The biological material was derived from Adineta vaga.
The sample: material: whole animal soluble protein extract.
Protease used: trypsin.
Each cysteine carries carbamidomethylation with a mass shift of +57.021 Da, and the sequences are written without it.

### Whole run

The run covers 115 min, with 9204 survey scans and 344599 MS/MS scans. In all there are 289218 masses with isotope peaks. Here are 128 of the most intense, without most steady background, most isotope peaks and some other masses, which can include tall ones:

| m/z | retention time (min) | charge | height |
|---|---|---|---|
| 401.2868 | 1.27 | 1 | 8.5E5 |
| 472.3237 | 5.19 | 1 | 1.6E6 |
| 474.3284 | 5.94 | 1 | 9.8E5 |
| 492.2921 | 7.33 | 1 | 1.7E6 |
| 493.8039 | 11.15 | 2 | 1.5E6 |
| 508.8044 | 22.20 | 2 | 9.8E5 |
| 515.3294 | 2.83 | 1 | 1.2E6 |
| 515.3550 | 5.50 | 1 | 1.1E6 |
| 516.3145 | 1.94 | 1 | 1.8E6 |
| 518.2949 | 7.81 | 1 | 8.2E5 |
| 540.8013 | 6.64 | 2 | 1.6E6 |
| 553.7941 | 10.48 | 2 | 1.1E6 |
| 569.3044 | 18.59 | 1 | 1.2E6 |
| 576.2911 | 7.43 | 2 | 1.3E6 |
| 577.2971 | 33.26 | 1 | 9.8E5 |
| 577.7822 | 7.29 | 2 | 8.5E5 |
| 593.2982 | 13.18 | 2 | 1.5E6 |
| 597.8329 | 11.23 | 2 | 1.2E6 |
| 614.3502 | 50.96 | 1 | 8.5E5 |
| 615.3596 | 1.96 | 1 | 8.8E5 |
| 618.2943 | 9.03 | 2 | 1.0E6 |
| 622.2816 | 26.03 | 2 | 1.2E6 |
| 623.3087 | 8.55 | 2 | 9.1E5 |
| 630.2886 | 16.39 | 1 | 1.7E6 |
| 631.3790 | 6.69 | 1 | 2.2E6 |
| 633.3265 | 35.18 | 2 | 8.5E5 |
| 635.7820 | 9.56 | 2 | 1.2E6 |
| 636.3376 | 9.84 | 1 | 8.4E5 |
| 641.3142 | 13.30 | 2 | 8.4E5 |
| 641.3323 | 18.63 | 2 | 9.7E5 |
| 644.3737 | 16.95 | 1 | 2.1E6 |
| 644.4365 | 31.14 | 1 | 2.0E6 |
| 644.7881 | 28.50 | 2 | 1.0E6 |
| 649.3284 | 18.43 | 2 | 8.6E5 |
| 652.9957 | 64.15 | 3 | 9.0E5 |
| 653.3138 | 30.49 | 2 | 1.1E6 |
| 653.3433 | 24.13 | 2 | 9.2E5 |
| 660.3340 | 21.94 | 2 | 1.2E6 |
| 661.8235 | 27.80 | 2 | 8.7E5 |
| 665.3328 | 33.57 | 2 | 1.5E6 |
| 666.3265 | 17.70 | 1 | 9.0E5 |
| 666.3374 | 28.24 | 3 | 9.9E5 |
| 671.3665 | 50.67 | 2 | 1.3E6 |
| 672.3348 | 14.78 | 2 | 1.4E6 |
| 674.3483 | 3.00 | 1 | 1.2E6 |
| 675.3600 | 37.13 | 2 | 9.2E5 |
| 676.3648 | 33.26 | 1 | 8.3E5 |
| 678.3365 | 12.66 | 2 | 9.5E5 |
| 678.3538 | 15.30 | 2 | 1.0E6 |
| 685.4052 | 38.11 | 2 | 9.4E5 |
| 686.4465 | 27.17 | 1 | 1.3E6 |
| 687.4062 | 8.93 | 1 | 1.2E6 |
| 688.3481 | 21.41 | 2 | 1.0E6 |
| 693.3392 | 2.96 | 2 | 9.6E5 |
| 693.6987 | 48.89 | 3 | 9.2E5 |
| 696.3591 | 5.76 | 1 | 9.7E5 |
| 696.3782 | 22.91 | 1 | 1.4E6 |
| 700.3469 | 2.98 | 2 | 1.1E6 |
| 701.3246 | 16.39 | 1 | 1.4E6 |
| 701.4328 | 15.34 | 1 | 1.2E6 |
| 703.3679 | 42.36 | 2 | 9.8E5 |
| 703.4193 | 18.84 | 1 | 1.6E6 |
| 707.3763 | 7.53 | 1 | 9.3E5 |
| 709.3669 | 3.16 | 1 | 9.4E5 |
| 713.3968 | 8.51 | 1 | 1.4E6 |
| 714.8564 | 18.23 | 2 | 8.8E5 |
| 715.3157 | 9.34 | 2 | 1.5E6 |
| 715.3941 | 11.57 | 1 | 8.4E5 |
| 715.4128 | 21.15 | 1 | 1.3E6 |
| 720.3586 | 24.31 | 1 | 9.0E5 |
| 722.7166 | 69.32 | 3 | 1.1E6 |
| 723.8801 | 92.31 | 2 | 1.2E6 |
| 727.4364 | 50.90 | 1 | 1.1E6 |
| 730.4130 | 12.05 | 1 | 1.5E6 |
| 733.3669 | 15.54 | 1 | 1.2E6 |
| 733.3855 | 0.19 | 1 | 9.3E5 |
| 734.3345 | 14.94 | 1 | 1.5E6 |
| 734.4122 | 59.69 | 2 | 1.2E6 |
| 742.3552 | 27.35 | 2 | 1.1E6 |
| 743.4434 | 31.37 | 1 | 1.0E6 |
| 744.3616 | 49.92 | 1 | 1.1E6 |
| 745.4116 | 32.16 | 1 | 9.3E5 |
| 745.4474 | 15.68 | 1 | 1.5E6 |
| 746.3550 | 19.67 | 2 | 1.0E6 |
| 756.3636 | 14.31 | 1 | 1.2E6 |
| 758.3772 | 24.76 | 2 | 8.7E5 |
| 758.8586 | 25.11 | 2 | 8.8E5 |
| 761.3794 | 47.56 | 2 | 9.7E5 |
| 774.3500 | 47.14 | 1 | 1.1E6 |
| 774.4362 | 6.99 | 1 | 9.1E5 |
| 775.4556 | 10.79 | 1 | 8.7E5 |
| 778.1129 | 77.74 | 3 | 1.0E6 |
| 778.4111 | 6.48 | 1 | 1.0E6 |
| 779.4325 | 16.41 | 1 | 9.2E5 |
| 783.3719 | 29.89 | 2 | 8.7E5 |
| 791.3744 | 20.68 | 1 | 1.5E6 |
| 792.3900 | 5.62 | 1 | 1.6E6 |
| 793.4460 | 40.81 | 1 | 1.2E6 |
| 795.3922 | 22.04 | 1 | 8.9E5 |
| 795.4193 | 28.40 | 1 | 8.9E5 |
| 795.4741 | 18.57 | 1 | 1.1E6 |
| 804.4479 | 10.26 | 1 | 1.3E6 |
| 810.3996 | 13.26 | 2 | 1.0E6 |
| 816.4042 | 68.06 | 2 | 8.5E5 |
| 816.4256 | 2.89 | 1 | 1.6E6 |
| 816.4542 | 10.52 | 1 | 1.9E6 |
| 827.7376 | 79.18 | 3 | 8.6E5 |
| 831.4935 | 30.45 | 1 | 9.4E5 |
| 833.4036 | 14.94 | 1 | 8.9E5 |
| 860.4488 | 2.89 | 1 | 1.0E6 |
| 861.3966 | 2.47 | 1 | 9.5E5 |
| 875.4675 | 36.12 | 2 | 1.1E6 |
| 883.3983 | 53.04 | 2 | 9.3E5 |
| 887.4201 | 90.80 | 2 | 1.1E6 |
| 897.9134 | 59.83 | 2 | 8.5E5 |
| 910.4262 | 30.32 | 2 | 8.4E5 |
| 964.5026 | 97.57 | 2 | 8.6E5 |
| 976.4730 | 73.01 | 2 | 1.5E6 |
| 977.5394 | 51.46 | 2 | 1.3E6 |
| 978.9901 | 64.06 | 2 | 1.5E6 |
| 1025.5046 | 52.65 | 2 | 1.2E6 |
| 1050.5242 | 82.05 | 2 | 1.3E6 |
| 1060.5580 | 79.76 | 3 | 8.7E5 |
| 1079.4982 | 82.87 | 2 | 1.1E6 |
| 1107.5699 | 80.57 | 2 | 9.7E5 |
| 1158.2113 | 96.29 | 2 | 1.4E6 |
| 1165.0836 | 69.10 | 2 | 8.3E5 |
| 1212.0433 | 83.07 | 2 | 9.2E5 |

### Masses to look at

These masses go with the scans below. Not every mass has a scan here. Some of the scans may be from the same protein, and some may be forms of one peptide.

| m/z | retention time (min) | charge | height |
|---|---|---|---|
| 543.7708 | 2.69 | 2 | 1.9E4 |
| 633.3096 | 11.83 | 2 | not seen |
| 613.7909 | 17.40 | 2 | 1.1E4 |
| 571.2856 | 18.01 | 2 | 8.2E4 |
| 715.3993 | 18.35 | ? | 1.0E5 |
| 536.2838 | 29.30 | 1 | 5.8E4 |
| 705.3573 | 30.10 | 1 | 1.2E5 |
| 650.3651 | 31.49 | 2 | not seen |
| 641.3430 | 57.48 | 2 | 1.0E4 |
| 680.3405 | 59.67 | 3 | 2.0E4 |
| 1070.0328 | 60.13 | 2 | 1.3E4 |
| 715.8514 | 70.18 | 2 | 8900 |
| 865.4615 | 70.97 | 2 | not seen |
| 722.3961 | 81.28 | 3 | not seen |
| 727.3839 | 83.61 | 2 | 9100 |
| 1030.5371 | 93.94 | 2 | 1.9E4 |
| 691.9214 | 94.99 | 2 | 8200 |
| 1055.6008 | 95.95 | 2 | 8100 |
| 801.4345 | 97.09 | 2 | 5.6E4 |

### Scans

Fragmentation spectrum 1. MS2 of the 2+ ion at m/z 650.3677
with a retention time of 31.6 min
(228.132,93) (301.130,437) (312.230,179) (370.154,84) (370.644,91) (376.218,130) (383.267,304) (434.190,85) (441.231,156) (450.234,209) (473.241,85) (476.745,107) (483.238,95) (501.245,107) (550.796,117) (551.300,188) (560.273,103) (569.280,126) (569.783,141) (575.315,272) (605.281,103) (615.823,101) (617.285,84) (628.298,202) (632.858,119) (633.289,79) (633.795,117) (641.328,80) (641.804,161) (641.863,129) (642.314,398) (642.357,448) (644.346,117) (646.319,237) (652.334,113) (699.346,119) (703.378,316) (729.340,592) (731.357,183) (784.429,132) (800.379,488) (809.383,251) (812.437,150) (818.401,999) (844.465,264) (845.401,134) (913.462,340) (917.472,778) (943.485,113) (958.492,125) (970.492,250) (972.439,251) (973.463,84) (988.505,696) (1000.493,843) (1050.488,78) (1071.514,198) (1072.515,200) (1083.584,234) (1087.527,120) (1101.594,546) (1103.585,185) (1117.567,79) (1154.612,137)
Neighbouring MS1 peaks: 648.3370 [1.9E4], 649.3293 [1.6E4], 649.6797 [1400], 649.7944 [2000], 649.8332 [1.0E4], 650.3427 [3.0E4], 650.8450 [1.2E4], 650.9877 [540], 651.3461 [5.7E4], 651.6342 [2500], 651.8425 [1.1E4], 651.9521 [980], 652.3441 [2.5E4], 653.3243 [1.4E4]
Peptide call: VVLAVDQAQTGAK
Chance of being right: 99%
Other candidates: none
From: Vesicle tethering protein Uso1/P115-like head domain-containing protein (EDS130_LOCUS34395, A0A814FCC7, Adineta ricciae)
Identified fragments:
818.40  y8
917.47  y9
988.51  y10
1101.59  y11
703.38  y7
383.27  b4
575.32  y6
970.49  y10-H2O
1083.58  y11-H2O
450.23  y9-H2O(2+)
551.30  y11(2+)
312.23  b3
376.22  y4
641.86  p-NH3(2+)
Another precursor seems to contribute: YHSLAPMYYR, charge 2, m/z 650.81; its peaks: b2 301.13, b4 501.25, y5 729.34, b7 800.38, y7 913.46, y8 1000.49

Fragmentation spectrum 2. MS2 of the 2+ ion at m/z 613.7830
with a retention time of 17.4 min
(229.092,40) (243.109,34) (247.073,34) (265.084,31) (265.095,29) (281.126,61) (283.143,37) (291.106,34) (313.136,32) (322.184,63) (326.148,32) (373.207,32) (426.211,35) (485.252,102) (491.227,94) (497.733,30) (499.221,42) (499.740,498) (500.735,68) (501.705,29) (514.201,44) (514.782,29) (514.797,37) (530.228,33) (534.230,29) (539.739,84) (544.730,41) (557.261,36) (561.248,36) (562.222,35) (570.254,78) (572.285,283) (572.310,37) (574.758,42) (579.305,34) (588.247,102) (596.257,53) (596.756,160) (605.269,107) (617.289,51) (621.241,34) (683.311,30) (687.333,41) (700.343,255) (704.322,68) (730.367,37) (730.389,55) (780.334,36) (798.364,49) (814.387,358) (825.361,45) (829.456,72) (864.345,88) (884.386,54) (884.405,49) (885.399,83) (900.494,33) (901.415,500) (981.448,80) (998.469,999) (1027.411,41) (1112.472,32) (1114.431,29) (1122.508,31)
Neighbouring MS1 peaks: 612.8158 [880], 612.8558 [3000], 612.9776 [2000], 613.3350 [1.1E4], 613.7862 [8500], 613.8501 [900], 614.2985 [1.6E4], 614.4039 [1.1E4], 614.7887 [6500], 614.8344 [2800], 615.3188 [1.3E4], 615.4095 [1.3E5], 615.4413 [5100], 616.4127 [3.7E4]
Peptide call: NNPSNQSYFR
Chance of being right: 99%
Other candidates: none
From: Vesicle tethering protein Uso1/P115-like head domain-containing protein (EDS130_LOCUS34395, A0A814FCC7, Adineta ricciae)
Identified fragments:
998.47  y8
901.42  y7
499.74  y8(2+)
814.39  y6
572.29  y4
700.34  y5
605.27  p-NH3(2+)
485.25  y3
491.23  y8-NH3(2+)
981.45  y8-NH3
322.18  y2
884.39  y7-NH3
229.09  b2
243.11  int(NQ)
326.15  b3
683.31  y5-NH3

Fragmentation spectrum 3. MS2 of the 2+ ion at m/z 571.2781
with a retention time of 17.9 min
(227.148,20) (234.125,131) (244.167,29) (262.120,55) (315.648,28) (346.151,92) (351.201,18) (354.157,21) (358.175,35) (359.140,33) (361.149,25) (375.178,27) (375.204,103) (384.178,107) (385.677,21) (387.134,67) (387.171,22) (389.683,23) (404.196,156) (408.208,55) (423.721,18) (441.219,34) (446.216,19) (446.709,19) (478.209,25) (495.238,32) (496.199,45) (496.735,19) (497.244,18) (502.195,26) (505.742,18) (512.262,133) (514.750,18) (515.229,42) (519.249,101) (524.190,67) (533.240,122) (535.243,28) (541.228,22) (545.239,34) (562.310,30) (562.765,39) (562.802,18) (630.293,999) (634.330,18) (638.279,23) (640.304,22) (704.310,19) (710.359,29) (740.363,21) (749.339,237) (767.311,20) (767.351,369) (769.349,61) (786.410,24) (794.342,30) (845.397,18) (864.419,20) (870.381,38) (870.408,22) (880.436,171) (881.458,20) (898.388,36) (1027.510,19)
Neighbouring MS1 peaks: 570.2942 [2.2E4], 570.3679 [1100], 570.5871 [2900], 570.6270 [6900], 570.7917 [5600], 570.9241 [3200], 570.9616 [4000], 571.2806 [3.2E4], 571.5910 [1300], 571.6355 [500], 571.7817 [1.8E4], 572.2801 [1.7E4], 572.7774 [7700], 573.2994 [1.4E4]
Peptide call: NFIHPECPK
Chance of being right: 65%
Other candidates: NFLHPECPK [30%]
The I/L forms fit the peaks equally well.
From: Uncharacterized protein (EDS130_LOCUS2178, A0A813N1N0, Adineta ricciae)
Identified fragments for the leading candidate:
630.29  y5
767.35  y6
749.34  y6-H2O
880.44  y7
404.20  y3
512.26  b4
234.13  a2
533.24  y4
384.18  y6(2+)
375.20  b3
524.19  int(HPEC)
387.13  int(PEC)
262.12  b2
515.23  y4-H2O
562.77  p-NH3(2+)
898.39  b7
358.18  b3-NH3
495.24  b4-NH3
244.17  y2
315.65  y5(2+)
375.18  y6-H2O(2+)
387.17  y3-NH3
1027.51  y8
505.74  y8-NH3(2+)

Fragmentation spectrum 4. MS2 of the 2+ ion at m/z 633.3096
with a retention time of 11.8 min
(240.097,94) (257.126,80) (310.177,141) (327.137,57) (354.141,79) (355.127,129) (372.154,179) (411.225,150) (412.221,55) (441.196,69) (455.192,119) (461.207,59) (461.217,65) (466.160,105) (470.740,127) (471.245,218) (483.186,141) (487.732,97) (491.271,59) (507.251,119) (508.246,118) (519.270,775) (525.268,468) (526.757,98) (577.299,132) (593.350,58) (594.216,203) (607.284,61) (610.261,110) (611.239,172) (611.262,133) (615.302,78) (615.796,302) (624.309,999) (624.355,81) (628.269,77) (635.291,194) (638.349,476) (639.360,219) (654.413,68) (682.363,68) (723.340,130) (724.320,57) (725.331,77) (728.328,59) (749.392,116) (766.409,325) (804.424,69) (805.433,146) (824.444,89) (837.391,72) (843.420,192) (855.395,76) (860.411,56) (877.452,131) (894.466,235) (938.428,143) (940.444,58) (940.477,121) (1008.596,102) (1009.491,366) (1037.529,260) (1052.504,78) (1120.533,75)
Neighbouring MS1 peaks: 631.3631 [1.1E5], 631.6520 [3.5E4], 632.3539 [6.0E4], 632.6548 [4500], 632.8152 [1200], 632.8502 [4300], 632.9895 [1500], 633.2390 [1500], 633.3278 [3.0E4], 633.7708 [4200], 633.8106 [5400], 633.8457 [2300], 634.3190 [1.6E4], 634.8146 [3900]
Peptide call: QQDQQLNTYK
Chance of being right: 99%
Other candidates: none
From: Vesicle tethering protein Uso1/P115-like head domain-containing protein (EDS130_LOCUS34395, A0A814FCC7, Adineta ricciae)
Identified fragments:
624.31  p-H2O(2+)
638.35  y5
525.27  y4
1009.49  y8
766.41  y6
894.47  y7
372.15  b3
611.24  b5-NH3
411.23  y3
938.43  b8-H2O
310.18  y2
483.19  b4-NH3
877.45  y7-NH3
723.34  b6-H2O
355.13  b3-NH3
507.25  y4-H2O
508.25  y4-NH3
749.39  y6-NH3
610.26  b5-H2O
240.10  b2-NH3
257.13  b2
354.14  b3-H2O
628.27  b5
855.40  b7
1120.53  y9-NH3
837.39  b7-H2O
724.32  b6-NH3

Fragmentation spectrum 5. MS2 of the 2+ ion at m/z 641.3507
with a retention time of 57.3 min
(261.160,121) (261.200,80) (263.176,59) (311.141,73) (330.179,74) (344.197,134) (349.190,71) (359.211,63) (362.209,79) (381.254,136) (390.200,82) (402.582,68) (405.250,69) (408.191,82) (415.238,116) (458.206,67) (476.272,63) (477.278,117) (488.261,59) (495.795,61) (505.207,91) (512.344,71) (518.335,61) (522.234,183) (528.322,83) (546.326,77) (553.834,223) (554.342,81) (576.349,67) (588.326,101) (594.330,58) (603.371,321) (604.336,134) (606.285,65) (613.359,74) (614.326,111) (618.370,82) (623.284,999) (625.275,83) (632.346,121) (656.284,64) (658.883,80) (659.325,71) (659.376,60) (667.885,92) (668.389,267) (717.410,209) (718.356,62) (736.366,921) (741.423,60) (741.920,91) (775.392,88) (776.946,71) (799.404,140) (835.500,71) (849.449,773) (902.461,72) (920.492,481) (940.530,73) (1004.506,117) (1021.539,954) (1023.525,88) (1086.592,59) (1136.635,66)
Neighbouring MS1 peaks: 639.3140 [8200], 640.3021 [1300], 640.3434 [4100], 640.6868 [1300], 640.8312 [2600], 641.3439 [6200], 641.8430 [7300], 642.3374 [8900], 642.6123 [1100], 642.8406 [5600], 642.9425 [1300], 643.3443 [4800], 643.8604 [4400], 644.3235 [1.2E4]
Peptide call: FLTALLTNCTK
Chance of being right: 98%
Other candidates: none
From: Vesicle tethering protein Uso1/P115-like head domain-containing protein (EDS130_LOCUS34395, A0A814FCC7, Adineta ricciae)
Identified fragments:
623.28  y5
1021.54  y9
736.37  y6
849.45  y7
920.49  y8
522.23  y4
344.20  b3-H2O
261.16  b2
632.35  p-H2O(2+)
1004.51  y9-NH3
415.24  b4-H2O
505.21  y4-NH3
528.32  b5-H2O
408.19  y3
362.21  b3
546.33  b5
718.36  y6-H2O
518.34  a5

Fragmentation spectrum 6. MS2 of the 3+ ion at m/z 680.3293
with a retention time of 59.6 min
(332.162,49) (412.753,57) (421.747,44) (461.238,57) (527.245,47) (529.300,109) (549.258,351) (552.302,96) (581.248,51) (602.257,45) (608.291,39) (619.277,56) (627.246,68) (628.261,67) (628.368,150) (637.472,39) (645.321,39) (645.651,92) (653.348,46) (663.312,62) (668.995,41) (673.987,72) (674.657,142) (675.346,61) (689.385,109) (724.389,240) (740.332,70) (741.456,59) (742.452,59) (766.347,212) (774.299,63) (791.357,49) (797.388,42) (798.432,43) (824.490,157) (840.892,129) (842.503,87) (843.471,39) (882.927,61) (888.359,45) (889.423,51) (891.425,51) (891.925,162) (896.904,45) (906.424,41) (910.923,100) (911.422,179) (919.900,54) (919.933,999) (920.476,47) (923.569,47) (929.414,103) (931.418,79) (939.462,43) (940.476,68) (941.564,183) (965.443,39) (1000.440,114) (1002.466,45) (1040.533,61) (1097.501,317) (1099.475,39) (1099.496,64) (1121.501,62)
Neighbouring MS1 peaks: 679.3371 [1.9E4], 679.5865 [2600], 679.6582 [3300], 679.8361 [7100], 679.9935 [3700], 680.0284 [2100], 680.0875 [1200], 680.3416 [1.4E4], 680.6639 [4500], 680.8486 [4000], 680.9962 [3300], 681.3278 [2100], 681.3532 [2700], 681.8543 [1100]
Peptide call: SLGTSDEHFNNIATYLEK
Chance of being right: 90%
Other candidates: none
From: Uncharacterized protein (EDS130_LOCUS18044, A0A814LB70, Adineta ricciae)
Identified fragments:
919.93  y16(2+)
724.39  y6
911.42  y16-NH3(2+)
674.66  p-NH3(3+)
840.89  y14(2+)
910.92  y16-H2O(2+)
552.30  y4
675.35  y11(2+)
891.43  y15(2+)
653.35  y5
797.39  y13(2+)
Another precursor seems to contribute: KISEAVITVPAYFNDSQR, charge 3, m/z 680.02; its peaks: b5 529.30, y5 619.28, b6 628.37, b7 741.46, y6 766.35, b8 842.50, y7 929.41, b9 941.56, y9 1097.50

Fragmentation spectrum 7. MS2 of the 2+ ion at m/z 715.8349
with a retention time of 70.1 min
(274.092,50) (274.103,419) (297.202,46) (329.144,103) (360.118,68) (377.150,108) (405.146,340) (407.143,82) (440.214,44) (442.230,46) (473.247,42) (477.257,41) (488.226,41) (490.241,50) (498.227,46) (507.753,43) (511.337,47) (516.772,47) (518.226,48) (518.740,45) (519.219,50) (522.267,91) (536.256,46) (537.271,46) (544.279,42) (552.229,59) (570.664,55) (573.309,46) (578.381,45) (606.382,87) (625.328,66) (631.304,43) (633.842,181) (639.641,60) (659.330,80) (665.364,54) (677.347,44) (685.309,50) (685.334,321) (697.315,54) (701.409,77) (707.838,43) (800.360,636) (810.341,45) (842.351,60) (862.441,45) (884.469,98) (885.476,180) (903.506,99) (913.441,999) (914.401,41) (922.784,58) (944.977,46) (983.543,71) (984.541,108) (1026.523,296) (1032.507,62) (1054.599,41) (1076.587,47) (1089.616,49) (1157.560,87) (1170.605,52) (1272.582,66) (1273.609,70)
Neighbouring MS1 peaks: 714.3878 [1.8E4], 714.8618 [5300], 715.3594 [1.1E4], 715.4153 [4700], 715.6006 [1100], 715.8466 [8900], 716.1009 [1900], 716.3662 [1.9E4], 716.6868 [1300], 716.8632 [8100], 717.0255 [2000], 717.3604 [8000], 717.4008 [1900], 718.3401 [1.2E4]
Peptide call: SADMILDYEFAR
Chance of being right: 99%
Other candidates: none
From: Vesicle tethering protein Uso1/P115-like head domain-containing protein (EDS130_LOCUS34395, A0A814FCC7, Adineta ricciae)
Identified fragments:
913.44  y7
800.36  y6
274.10  b3
405.15  b4
685.33  y5
1026.52  y8
377.15  a4
522.27  y4
1157.56  y9
1272.58  y10
518.23  b5
631.30  b6

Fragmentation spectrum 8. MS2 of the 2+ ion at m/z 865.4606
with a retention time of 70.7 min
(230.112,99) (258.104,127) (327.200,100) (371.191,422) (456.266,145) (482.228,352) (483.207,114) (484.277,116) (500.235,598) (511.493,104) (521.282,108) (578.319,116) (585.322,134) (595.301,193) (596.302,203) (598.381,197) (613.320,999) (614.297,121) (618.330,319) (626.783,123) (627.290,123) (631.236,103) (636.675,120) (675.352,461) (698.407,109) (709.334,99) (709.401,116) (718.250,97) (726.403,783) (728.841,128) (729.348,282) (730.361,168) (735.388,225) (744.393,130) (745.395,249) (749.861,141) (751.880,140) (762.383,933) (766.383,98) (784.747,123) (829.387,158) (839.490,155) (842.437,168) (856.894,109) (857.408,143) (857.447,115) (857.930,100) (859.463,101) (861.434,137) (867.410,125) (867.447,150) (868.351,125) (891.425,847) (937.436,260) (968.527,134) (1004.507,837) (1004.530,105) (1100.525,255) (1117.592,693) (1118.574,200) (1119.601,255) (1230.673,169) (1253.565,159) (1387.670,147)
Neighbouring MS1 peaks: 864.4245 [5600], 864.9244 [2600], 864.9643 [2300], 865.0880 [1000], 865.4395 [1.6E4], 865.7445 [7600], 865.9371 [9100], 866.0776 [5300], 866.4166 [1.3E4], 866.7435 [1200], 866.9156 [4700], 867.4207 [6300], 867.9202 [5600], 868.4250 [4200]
Peptide call: ELQEIILESGPMGVSK
Chance of being right: 99%
Other candidates: none
From: Vesicle tethering protein Uso1/P115-like head domain-containing protein (EDS130_LOCUS34395, A0A814FCC7, Adineta ricciae)
Identified fragments:
613.32  b5
762.38  y8
891.43  y9
1004.51  y10
726.40  b6
1117.59  y11
500.24  b4
675.35  y7
371.19  b3
482.23  b4-H2O
618.33  y6
735.39  y14-H2O(2+)
596.30  b5-NH3
595.30  b5-H2O
1230.67  y12
839.49  b7
968.53  b8
585.32  a5
744.39  y14(2+)
484.28  int(LQEI)
483.21  b4-NH3
698.41  a6
521.28  y5

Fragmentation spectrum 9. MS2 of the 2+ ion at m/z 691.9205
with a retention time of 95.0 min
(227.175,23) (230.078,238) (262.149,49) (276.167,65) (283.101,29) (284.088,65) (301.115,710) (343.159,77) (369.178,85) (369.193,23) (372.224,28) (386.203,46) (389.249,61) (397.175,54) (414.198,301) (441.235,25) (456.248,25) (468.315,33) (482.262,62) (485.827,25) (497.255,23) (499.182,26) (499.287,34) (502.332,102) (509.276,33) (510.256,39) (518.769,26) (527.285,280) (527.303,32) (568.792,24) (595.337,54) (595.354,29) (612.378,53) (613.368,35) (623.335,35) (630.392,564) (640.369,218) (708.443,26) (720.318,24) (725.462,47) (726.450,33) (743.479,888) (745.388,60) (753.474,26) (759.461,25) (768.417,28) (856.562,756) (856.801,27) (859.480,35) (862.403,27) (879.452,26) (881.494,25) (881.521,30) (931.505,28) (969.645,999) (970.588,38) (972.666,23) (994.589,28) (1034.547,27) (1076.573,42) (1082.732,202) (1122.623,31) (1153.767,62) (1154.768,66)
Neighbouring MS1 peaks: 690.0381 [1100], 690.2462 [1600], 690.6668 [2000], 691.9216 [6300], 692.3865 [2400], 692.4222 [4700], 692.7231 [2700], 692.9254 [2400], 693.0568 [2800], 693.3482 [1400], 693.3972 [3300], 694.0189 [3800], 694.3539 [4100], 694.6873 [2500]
Peptide call: NDALLLLQILTR
Chance of being right: 99%
Other candidates: none
From: Vesicle tethering protein Uso1/P115-like head domain-containing protein (EDS130_LOCUS34395, A0A814FCC7, Adineta ricciae)
Identified fragments:
969.65  y8
743.48  y6
856.56  y7
301.12  b3
630.39  y5
414.20  b4
527.29  b5
230.08  b2
640.37  b6
1082.73  y9
502.33  y4
1154.77  y10+i
276.17  y2
284.09  b3-NH3
1153.77  y10
389.25  y3
397.18  b4-NH3
612.38  y5-H2O
725.46  y6-H2O
386.20  a4
510.26  b5-NH3
613.37  y5-NH3
623.34  b6-NH3
499.29  a5
726.45  y6-NH3
509.28  b5-H2O
881.52  b8
283.10  b3-H2O
994.59  b9
372.22  y3-NH3
227.18  int(LL)

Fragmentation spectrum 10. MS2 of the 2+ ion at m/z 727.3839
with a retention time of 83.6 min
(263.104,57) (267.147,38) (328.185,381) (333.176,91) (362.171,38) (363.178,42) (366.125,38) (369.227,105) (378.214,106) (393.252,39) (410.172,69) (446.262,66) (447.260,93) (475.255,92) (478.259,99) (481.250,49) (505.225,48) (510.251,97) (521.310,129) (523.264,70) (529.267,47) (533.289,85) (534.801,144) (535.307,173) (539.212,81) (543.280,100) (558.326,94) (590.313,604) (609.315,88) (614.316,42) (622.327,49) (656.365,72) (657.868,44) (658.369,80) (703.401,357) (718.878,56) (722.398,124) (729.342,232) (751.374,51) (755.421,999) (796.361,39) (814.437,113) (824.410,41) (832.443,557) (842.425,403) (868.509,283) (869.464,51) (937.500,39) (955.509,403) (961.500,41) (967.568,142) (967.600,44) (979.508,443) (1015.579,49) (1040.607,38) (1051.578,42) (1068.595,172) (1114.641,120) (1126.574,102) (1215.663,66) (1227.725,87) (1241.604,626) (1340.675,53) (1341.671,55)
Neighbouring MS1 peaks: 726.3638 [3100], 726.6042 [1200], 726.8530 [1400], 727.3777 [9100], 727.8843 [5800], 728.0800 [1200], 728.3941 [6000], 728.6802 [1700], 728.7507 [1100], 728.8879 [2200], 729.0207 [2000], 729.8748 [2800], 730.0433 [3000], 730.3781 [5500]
Peptide call: LVDFFELGSIGEK
Chance of being right: 99%
Other candidates: none
From: Vesicle tethering protein Uso1/P115-like head domain-containing protein (EDS130_LOCUS34395, A0A814FCC7, Adineta ricciae)
Identified fragments:
1241.60  y11
590.31  y6
832.44  y8
979.51  y9
328.19  b3
703.40  y7
814.44  y8-H2O
1126.57  y10
447.26  a4
475.26  b4
333.18  y3
533.29  y5
539.21  int(DFFE)
410.17  int(DFF)
446.26  y4
263.10  int(DF)
718.88  p-NH3(2+)
1341.67  y12+i
1340.68  y12
751.37  b6
481.25  y9-H2O(2+)
622.33  b5
961.50  y9-H2O
362.17  int(VDF)

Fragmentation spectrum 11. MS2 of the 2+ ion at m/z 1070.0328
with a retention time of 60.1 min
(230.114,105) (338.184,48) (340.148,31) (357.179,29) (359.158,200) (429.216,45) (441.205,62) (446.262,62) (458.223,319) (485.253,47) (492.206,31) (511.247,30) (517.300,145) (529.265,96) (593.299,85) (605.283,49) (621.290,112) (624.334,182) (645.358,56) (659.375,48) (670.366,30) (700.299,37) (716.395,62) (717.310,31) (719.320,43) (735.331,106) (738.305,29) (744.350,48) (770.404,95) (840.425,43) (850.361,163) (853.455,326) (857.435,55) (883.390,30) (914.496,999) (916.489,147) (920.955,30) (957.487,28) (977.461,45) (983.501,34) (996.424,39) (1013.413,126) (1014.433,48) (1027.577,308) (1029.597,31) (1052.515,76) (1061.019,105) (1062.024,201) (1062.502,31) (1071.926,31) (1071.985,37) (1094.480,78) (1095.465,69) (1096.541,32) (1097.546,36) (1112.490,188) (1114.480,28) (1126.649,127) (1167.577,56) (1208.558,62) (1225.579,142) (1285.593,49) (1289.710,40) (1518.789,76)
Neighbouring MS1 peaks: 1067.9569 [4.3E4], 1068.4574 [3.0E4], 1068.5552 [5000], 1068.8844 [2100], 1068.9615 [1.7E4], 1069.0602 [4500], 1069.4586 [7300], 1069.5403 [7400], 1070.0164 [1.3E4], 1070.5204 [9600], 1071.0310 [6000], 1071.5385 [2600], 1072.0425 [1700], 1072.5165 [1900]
Peptide call: AINETIQSNANEPSLAFYR with an M+1 precursor
Chance of being right: 99%
Other candidates: none
From: Uncharacterized protein (EDS130_LOCUS18044, A0A814LB70, Adineta ricciae)
Identified fragments:
853.46  y7
624.33  b6-H2O
1061.02  p-NH3(2+)
529.27  b5
770.40  b7
1167.58  y10
857.44  b8
1285.59  b12
338.18  y2
485.25  y3
977.46  y17(2+)
840.43  b8-NH3
1097.55  y9+i
1096.54  y9
511.25  b5-H2O

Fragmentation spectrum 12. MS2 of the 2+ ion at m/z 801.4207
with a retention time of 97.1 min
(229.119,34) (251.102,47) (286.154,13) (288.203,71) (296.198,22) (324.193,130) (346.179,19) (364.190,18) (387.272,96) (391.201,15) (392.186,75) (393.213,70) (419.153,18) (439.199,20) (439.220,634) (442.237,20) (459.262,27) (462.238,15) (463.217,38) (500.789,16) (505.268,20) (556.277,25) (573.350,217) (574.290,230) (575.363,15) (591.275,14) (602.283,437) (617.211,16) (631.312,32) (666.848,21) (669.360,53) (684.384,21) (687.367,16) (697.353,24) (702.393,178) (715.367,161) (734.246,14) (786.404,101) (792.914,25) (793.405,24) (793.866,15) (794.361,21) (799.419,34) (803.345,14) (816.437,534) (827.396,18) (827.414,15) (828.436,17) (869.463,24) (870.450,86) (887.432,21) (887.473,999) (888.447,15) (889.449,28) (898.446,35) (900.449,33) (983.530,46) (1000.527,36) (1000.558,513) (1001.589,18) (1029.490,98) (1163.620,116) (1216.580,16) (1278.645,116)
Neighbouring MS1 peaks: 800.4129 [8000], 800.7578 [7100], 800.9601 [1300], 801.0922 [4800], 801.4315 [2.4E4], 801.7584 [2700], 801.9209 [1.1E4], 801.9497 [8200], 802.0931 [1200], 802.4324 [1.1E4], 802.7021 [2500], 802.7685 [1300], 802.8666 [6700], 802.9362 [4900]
Peptide call: [Gln->pyro-Glu]-QVIDYLANEWVIR
Chance of being right: 99%
Other candidates: none
From: Uncharacterized protein (EDS130_LOCUS2178, A0A813N1N0, Adineta ricciae)
Identified fragments:
887.47  y7
439.22  b4
816.44  y6
1000.56  y8
602.28  b5
574.29  a5
573.35  y4
702.39  y5
715.37  b6
324.19  b3
1278.65  y10
1163.62  y9
786.40  b7
1029.49  b9
387.27  y3
870.45  y7-NH3
288.20  y2
983.53  y8-NH3
463.22  int(DYLA)
229.12  int(ID)
900.45  b8
631.31  y10-NH3(2+)
792.91  p-NH3(2+)
697.35  b6-H2O
869.46  y7-H2O
296.20  a3
684.38  y5-H2O
505.27  int(IDYL)
687.37  y11-H2O(2+)
462.24  int(YLAN)
286.15  int(WV)

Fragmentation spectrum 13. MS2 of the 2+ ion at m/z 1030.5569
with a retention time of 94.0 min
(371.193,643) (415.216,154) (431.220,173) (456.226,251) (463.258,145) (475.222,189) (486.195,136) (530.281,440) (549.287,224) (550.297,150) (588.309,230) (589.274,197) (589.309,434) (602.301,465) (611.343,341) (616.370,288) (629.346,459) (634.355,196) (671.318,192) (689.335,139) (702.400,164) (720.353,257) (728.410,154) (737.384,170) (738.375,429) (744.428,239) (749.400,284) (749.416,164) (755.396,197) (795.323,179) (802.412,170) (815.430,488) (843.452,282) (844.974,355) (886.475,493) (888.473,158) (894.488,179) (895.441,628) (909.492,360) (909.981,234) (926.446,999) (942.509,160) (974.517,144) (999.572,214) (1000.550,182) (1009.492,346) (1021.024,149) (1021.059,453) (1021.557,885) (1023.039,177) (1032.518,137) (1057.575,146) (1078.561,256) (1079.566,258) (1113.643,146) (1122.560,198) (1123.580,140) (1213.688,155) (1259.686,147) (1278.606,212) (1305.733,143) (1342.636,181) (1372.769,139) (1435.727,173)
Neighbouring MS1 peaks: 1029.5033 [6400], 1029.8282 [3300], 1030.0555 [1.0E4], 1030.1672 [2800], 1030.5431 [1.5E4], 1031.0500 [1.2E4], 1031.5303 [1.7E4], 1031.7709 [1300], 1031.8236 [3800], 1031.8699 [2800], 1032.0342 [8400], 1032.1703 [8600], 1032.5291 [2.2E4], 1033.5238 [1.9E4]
Peptide call: LEVGTQSMTLLANILQGDR with an M+1 precursor
Chance of being right: 65%
Other candidates: something unlisted [35%]
From: Vesicle tethering protein Uso1/P115-like head domain-containing protein (EDS130_LOCUS34395, A0A814FCC7, Adineta ricciae), if the peptide is right
Identified fragments:
886.48  y8
815.43  y7
589.31  y5+i
588.31  y5
999.57  y9
475.22  y4
1213.69  y11
1021.02  p-H2O(2+)

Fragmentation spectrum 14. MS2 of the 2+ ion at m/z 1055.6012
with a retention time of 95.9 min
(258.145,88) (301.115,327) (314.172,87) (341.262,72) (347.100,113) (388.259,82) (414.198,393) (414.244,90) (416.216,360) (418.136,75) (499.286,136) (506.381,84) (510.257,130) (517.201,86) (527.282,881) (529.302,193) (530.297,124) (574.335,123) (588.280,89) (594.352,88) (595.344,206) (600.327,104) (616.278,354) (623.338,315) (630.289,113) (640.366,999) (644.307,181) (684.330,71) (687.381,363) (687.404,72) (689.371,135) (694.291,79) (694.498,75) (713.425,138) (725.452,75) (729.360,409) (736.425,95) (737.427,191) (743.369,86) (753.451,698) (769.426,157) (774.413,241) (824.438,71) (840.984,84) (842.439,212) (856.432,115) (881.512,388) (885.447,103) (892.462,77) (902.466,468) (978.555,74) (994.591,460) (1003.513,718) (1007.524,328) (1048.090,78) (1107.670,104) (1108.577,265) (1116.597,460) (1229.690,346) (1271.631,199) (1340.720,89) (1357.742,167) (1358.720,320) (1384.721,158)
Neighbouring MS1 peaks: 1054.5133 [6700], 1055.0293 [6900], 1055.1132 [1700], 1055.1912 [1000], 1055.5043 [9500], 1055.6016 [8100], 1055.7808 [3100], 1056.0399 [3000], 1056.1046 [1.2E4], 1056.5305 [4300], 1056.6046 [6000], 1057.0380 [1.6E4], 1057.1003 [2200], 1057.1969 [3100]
Peptide call: NDALLLLQILTQSNANIQK
Chance of being right: 99%
Other candidates: none
From: a variant or close relative of Vesicle tethering protein Uso1/P115-like head domain-containing protein (EDS130_LOCUS34395, A0A814FCC7, Adineta ricciae)
Identified fragments:
640.37  b6
527.28  b5
1003.51  y9
753.45  b7
902.47  y8
994.59  b9
1116.60  y10
414.20  b4
881.51  b8
687.38  y6
1229.69  y11
301.12  b3
623.34  b6-NH3
774.41  y7
1357.74  y12
499.29  a5
510.26  b5-NH3
1107.67  b10
885.45  y8-NH3
736.43  b7-NH3
1340.72  y12-NH3
258.15  y2-NH3
388.26  y3
725.45  a7

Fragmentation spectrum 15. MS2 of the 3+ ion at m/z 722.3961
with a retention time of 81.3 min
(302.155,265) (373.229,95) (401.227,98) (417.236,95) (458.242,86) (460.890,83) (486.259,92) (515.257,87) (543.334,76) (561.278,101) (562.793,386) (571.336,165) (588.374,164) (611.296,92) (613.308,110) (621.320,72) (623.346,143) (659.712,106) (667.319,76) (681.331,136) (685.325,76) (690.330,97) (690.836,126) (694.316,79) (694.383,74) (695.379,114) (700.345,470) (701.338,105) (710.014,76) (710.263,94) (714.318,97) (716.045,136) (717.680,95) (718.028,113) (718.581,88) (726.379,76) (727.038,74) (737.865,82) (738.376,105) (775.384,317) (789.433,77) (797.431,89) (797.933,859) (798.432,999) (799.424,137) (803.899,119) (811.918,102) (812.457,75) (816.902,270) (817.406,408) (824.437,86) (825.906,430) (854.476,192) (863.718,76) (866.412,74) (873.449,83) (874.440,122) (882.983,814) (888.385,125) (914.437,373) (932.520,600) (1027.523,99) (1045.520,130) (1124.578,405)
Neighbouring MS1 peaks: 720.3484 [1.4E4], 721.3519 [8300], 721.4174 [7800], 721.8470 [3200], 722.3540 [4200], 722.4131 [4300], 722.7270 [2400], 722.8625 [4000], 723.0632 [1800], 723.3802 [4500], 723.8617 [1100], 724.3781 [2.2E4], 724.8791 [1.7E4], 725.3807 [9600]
Peptide call: unassigned
Seems to contain ions of: AIHEEERNELASLGTLPIDVSQFYR, charge 4, m/z 722.62; its peaks: y4 613.31, y5 700.35, y7 914.44, y8 1027.52, y9 1124.58

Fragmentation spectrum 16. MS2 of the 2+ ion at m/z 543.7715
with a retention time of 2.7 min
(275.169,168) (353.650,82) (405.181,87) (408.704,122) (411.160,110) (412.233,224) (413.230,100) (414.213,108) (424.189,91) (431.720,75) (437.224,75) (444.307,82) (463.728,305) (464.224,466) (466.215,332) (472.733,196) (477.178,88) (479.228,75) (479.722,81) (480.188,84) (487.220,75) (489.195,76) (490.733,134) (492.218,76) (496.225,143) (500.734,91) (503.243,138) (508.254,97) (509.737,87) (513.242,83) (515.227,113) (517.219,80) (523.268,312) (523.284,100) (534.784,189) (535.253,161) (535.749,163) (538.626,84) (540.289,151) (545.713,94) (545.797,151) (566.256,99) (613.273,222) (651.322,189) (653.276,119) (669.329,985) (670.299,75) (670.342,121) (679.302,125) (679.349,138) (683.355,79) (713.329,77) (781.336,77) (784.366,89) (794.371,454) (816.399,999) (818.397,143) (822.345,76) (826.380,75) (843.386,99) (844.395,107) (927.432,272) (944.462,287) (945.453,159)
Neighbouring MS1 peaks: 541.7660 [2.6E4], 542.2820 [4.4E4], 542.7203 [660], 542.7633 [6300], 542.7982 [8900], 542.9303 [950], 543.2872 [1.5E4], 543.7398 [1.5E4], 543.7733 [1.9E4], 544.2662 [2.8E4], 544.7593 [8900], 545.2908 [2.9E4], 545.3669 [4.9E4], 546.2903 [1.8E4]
Peptide call: unknown

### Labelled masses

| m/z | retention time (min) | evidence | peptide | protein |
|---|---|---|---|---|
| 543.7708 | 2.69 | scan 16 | no label | - |
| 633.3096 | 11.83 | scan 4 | QQDQQLNTYK | Vesicle tethering protein Uso1/P115-like head domain-containing protein (A0A814FCC7) |
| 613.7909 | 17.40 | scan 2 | NNPSNQSYFR | Vesicle tethering protein Uso1/P115-like head domain-containing protein (A0A814FCC7) |
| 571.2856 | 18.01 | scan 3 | NFIHPECPK (I or L uncertain) | Uncharacterized protein (A0A813N1N0) |
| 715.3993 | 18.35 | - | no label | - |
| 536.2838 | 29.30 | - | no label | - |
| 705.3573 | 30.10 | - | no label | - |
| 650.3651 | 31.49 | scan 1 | VVLAVDQAQTGAK | Vesicle tethering protein Uso1/P115-like head domain-containing protein (A0A814FCC7) |
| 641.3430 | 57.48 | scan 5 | FLTALLTNCTK | Vesicle tethering protein Uso1/P115-like head domain-containing protein (A0A814FCC7) |
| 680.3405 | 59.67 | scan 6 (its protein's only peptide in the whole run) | SLGTSDEHFNNIATYLEK | Uncharacterized protein (A0A814LB70) (rests on one peptide) |
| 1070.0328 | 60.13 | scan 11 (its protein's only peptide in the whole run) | AINETIQSNANEPSLAFYR with an M+1 precursor | Uncharacterized protein (A0A814LB70) (rests on one peptide) |
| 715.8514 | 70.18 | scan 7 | SADMILDYEFAR | Vesicle tethering protein Uso1/P115-like head domain-containing protein (A0A814FCC7) |
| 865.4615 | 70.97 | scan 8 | ELQEIILESGPMGVSK | Vesicle tethering protein Uso1/P115-like head domain-containing protein (A0A814FCC7) |
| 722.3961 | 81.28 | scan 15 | no label | - |
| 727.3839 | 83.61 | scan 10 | LVDFFELGSIGEK | Vesicle tethering protein Uso1/P115-like head domain-containing protein (A0A814FCC7) |
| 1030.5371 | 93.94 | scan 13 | LEVGTQSMTLLANILQGDR with an M+1 precursor (uncertain) | Vesicle tethering protein Uso1/P115-like head domain-containing protein (A0A814FCC7), if the peptide is right |
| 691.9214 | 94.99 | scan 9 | NDALLLLQILTR | Vesicle tethering protein Uso1/P115-like head domain-containing protein (A0A814FCC7) |
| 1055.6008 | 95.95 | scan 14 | NDALLLLQILTQSNANIQK | a variant or close relative of Vesicle tethering protein Uso1/P115-like head domain-containing protein (A0A814FCC7) |
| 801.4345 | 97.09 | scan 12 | [Gln->pyro-Glu]-QVIDYLANEWVIR | Uncharacterized protein (A0A813N1N0) |

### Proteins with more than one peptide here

- Scans 1, 2, 4, 5, 7, 8, 9, 10 and 14: 9 peptides of Vesicle tethering protein Uso1/P115-like head domain-containing protein (EDS130_LOCUS34395, A0A814FCC7, Adineta ricciae) or of its close relatives. Scan 13 may belong here too.
- Scans 3 and 12: 2 peptides of Uncharacterized protein (EDS130_LOCUS2178, A0A813N1N0, Adineta ricciae). These scans cover residues 196-208 and 217-225 of its 228 residues.
- Scans 6 and 11: 2 peptides of Uncharacterized protein (EDS130_LOCUS18044, A0A814LB70, Adineta ricciae). These scans cover residues 33-51 and 93-110 of its 137 residues.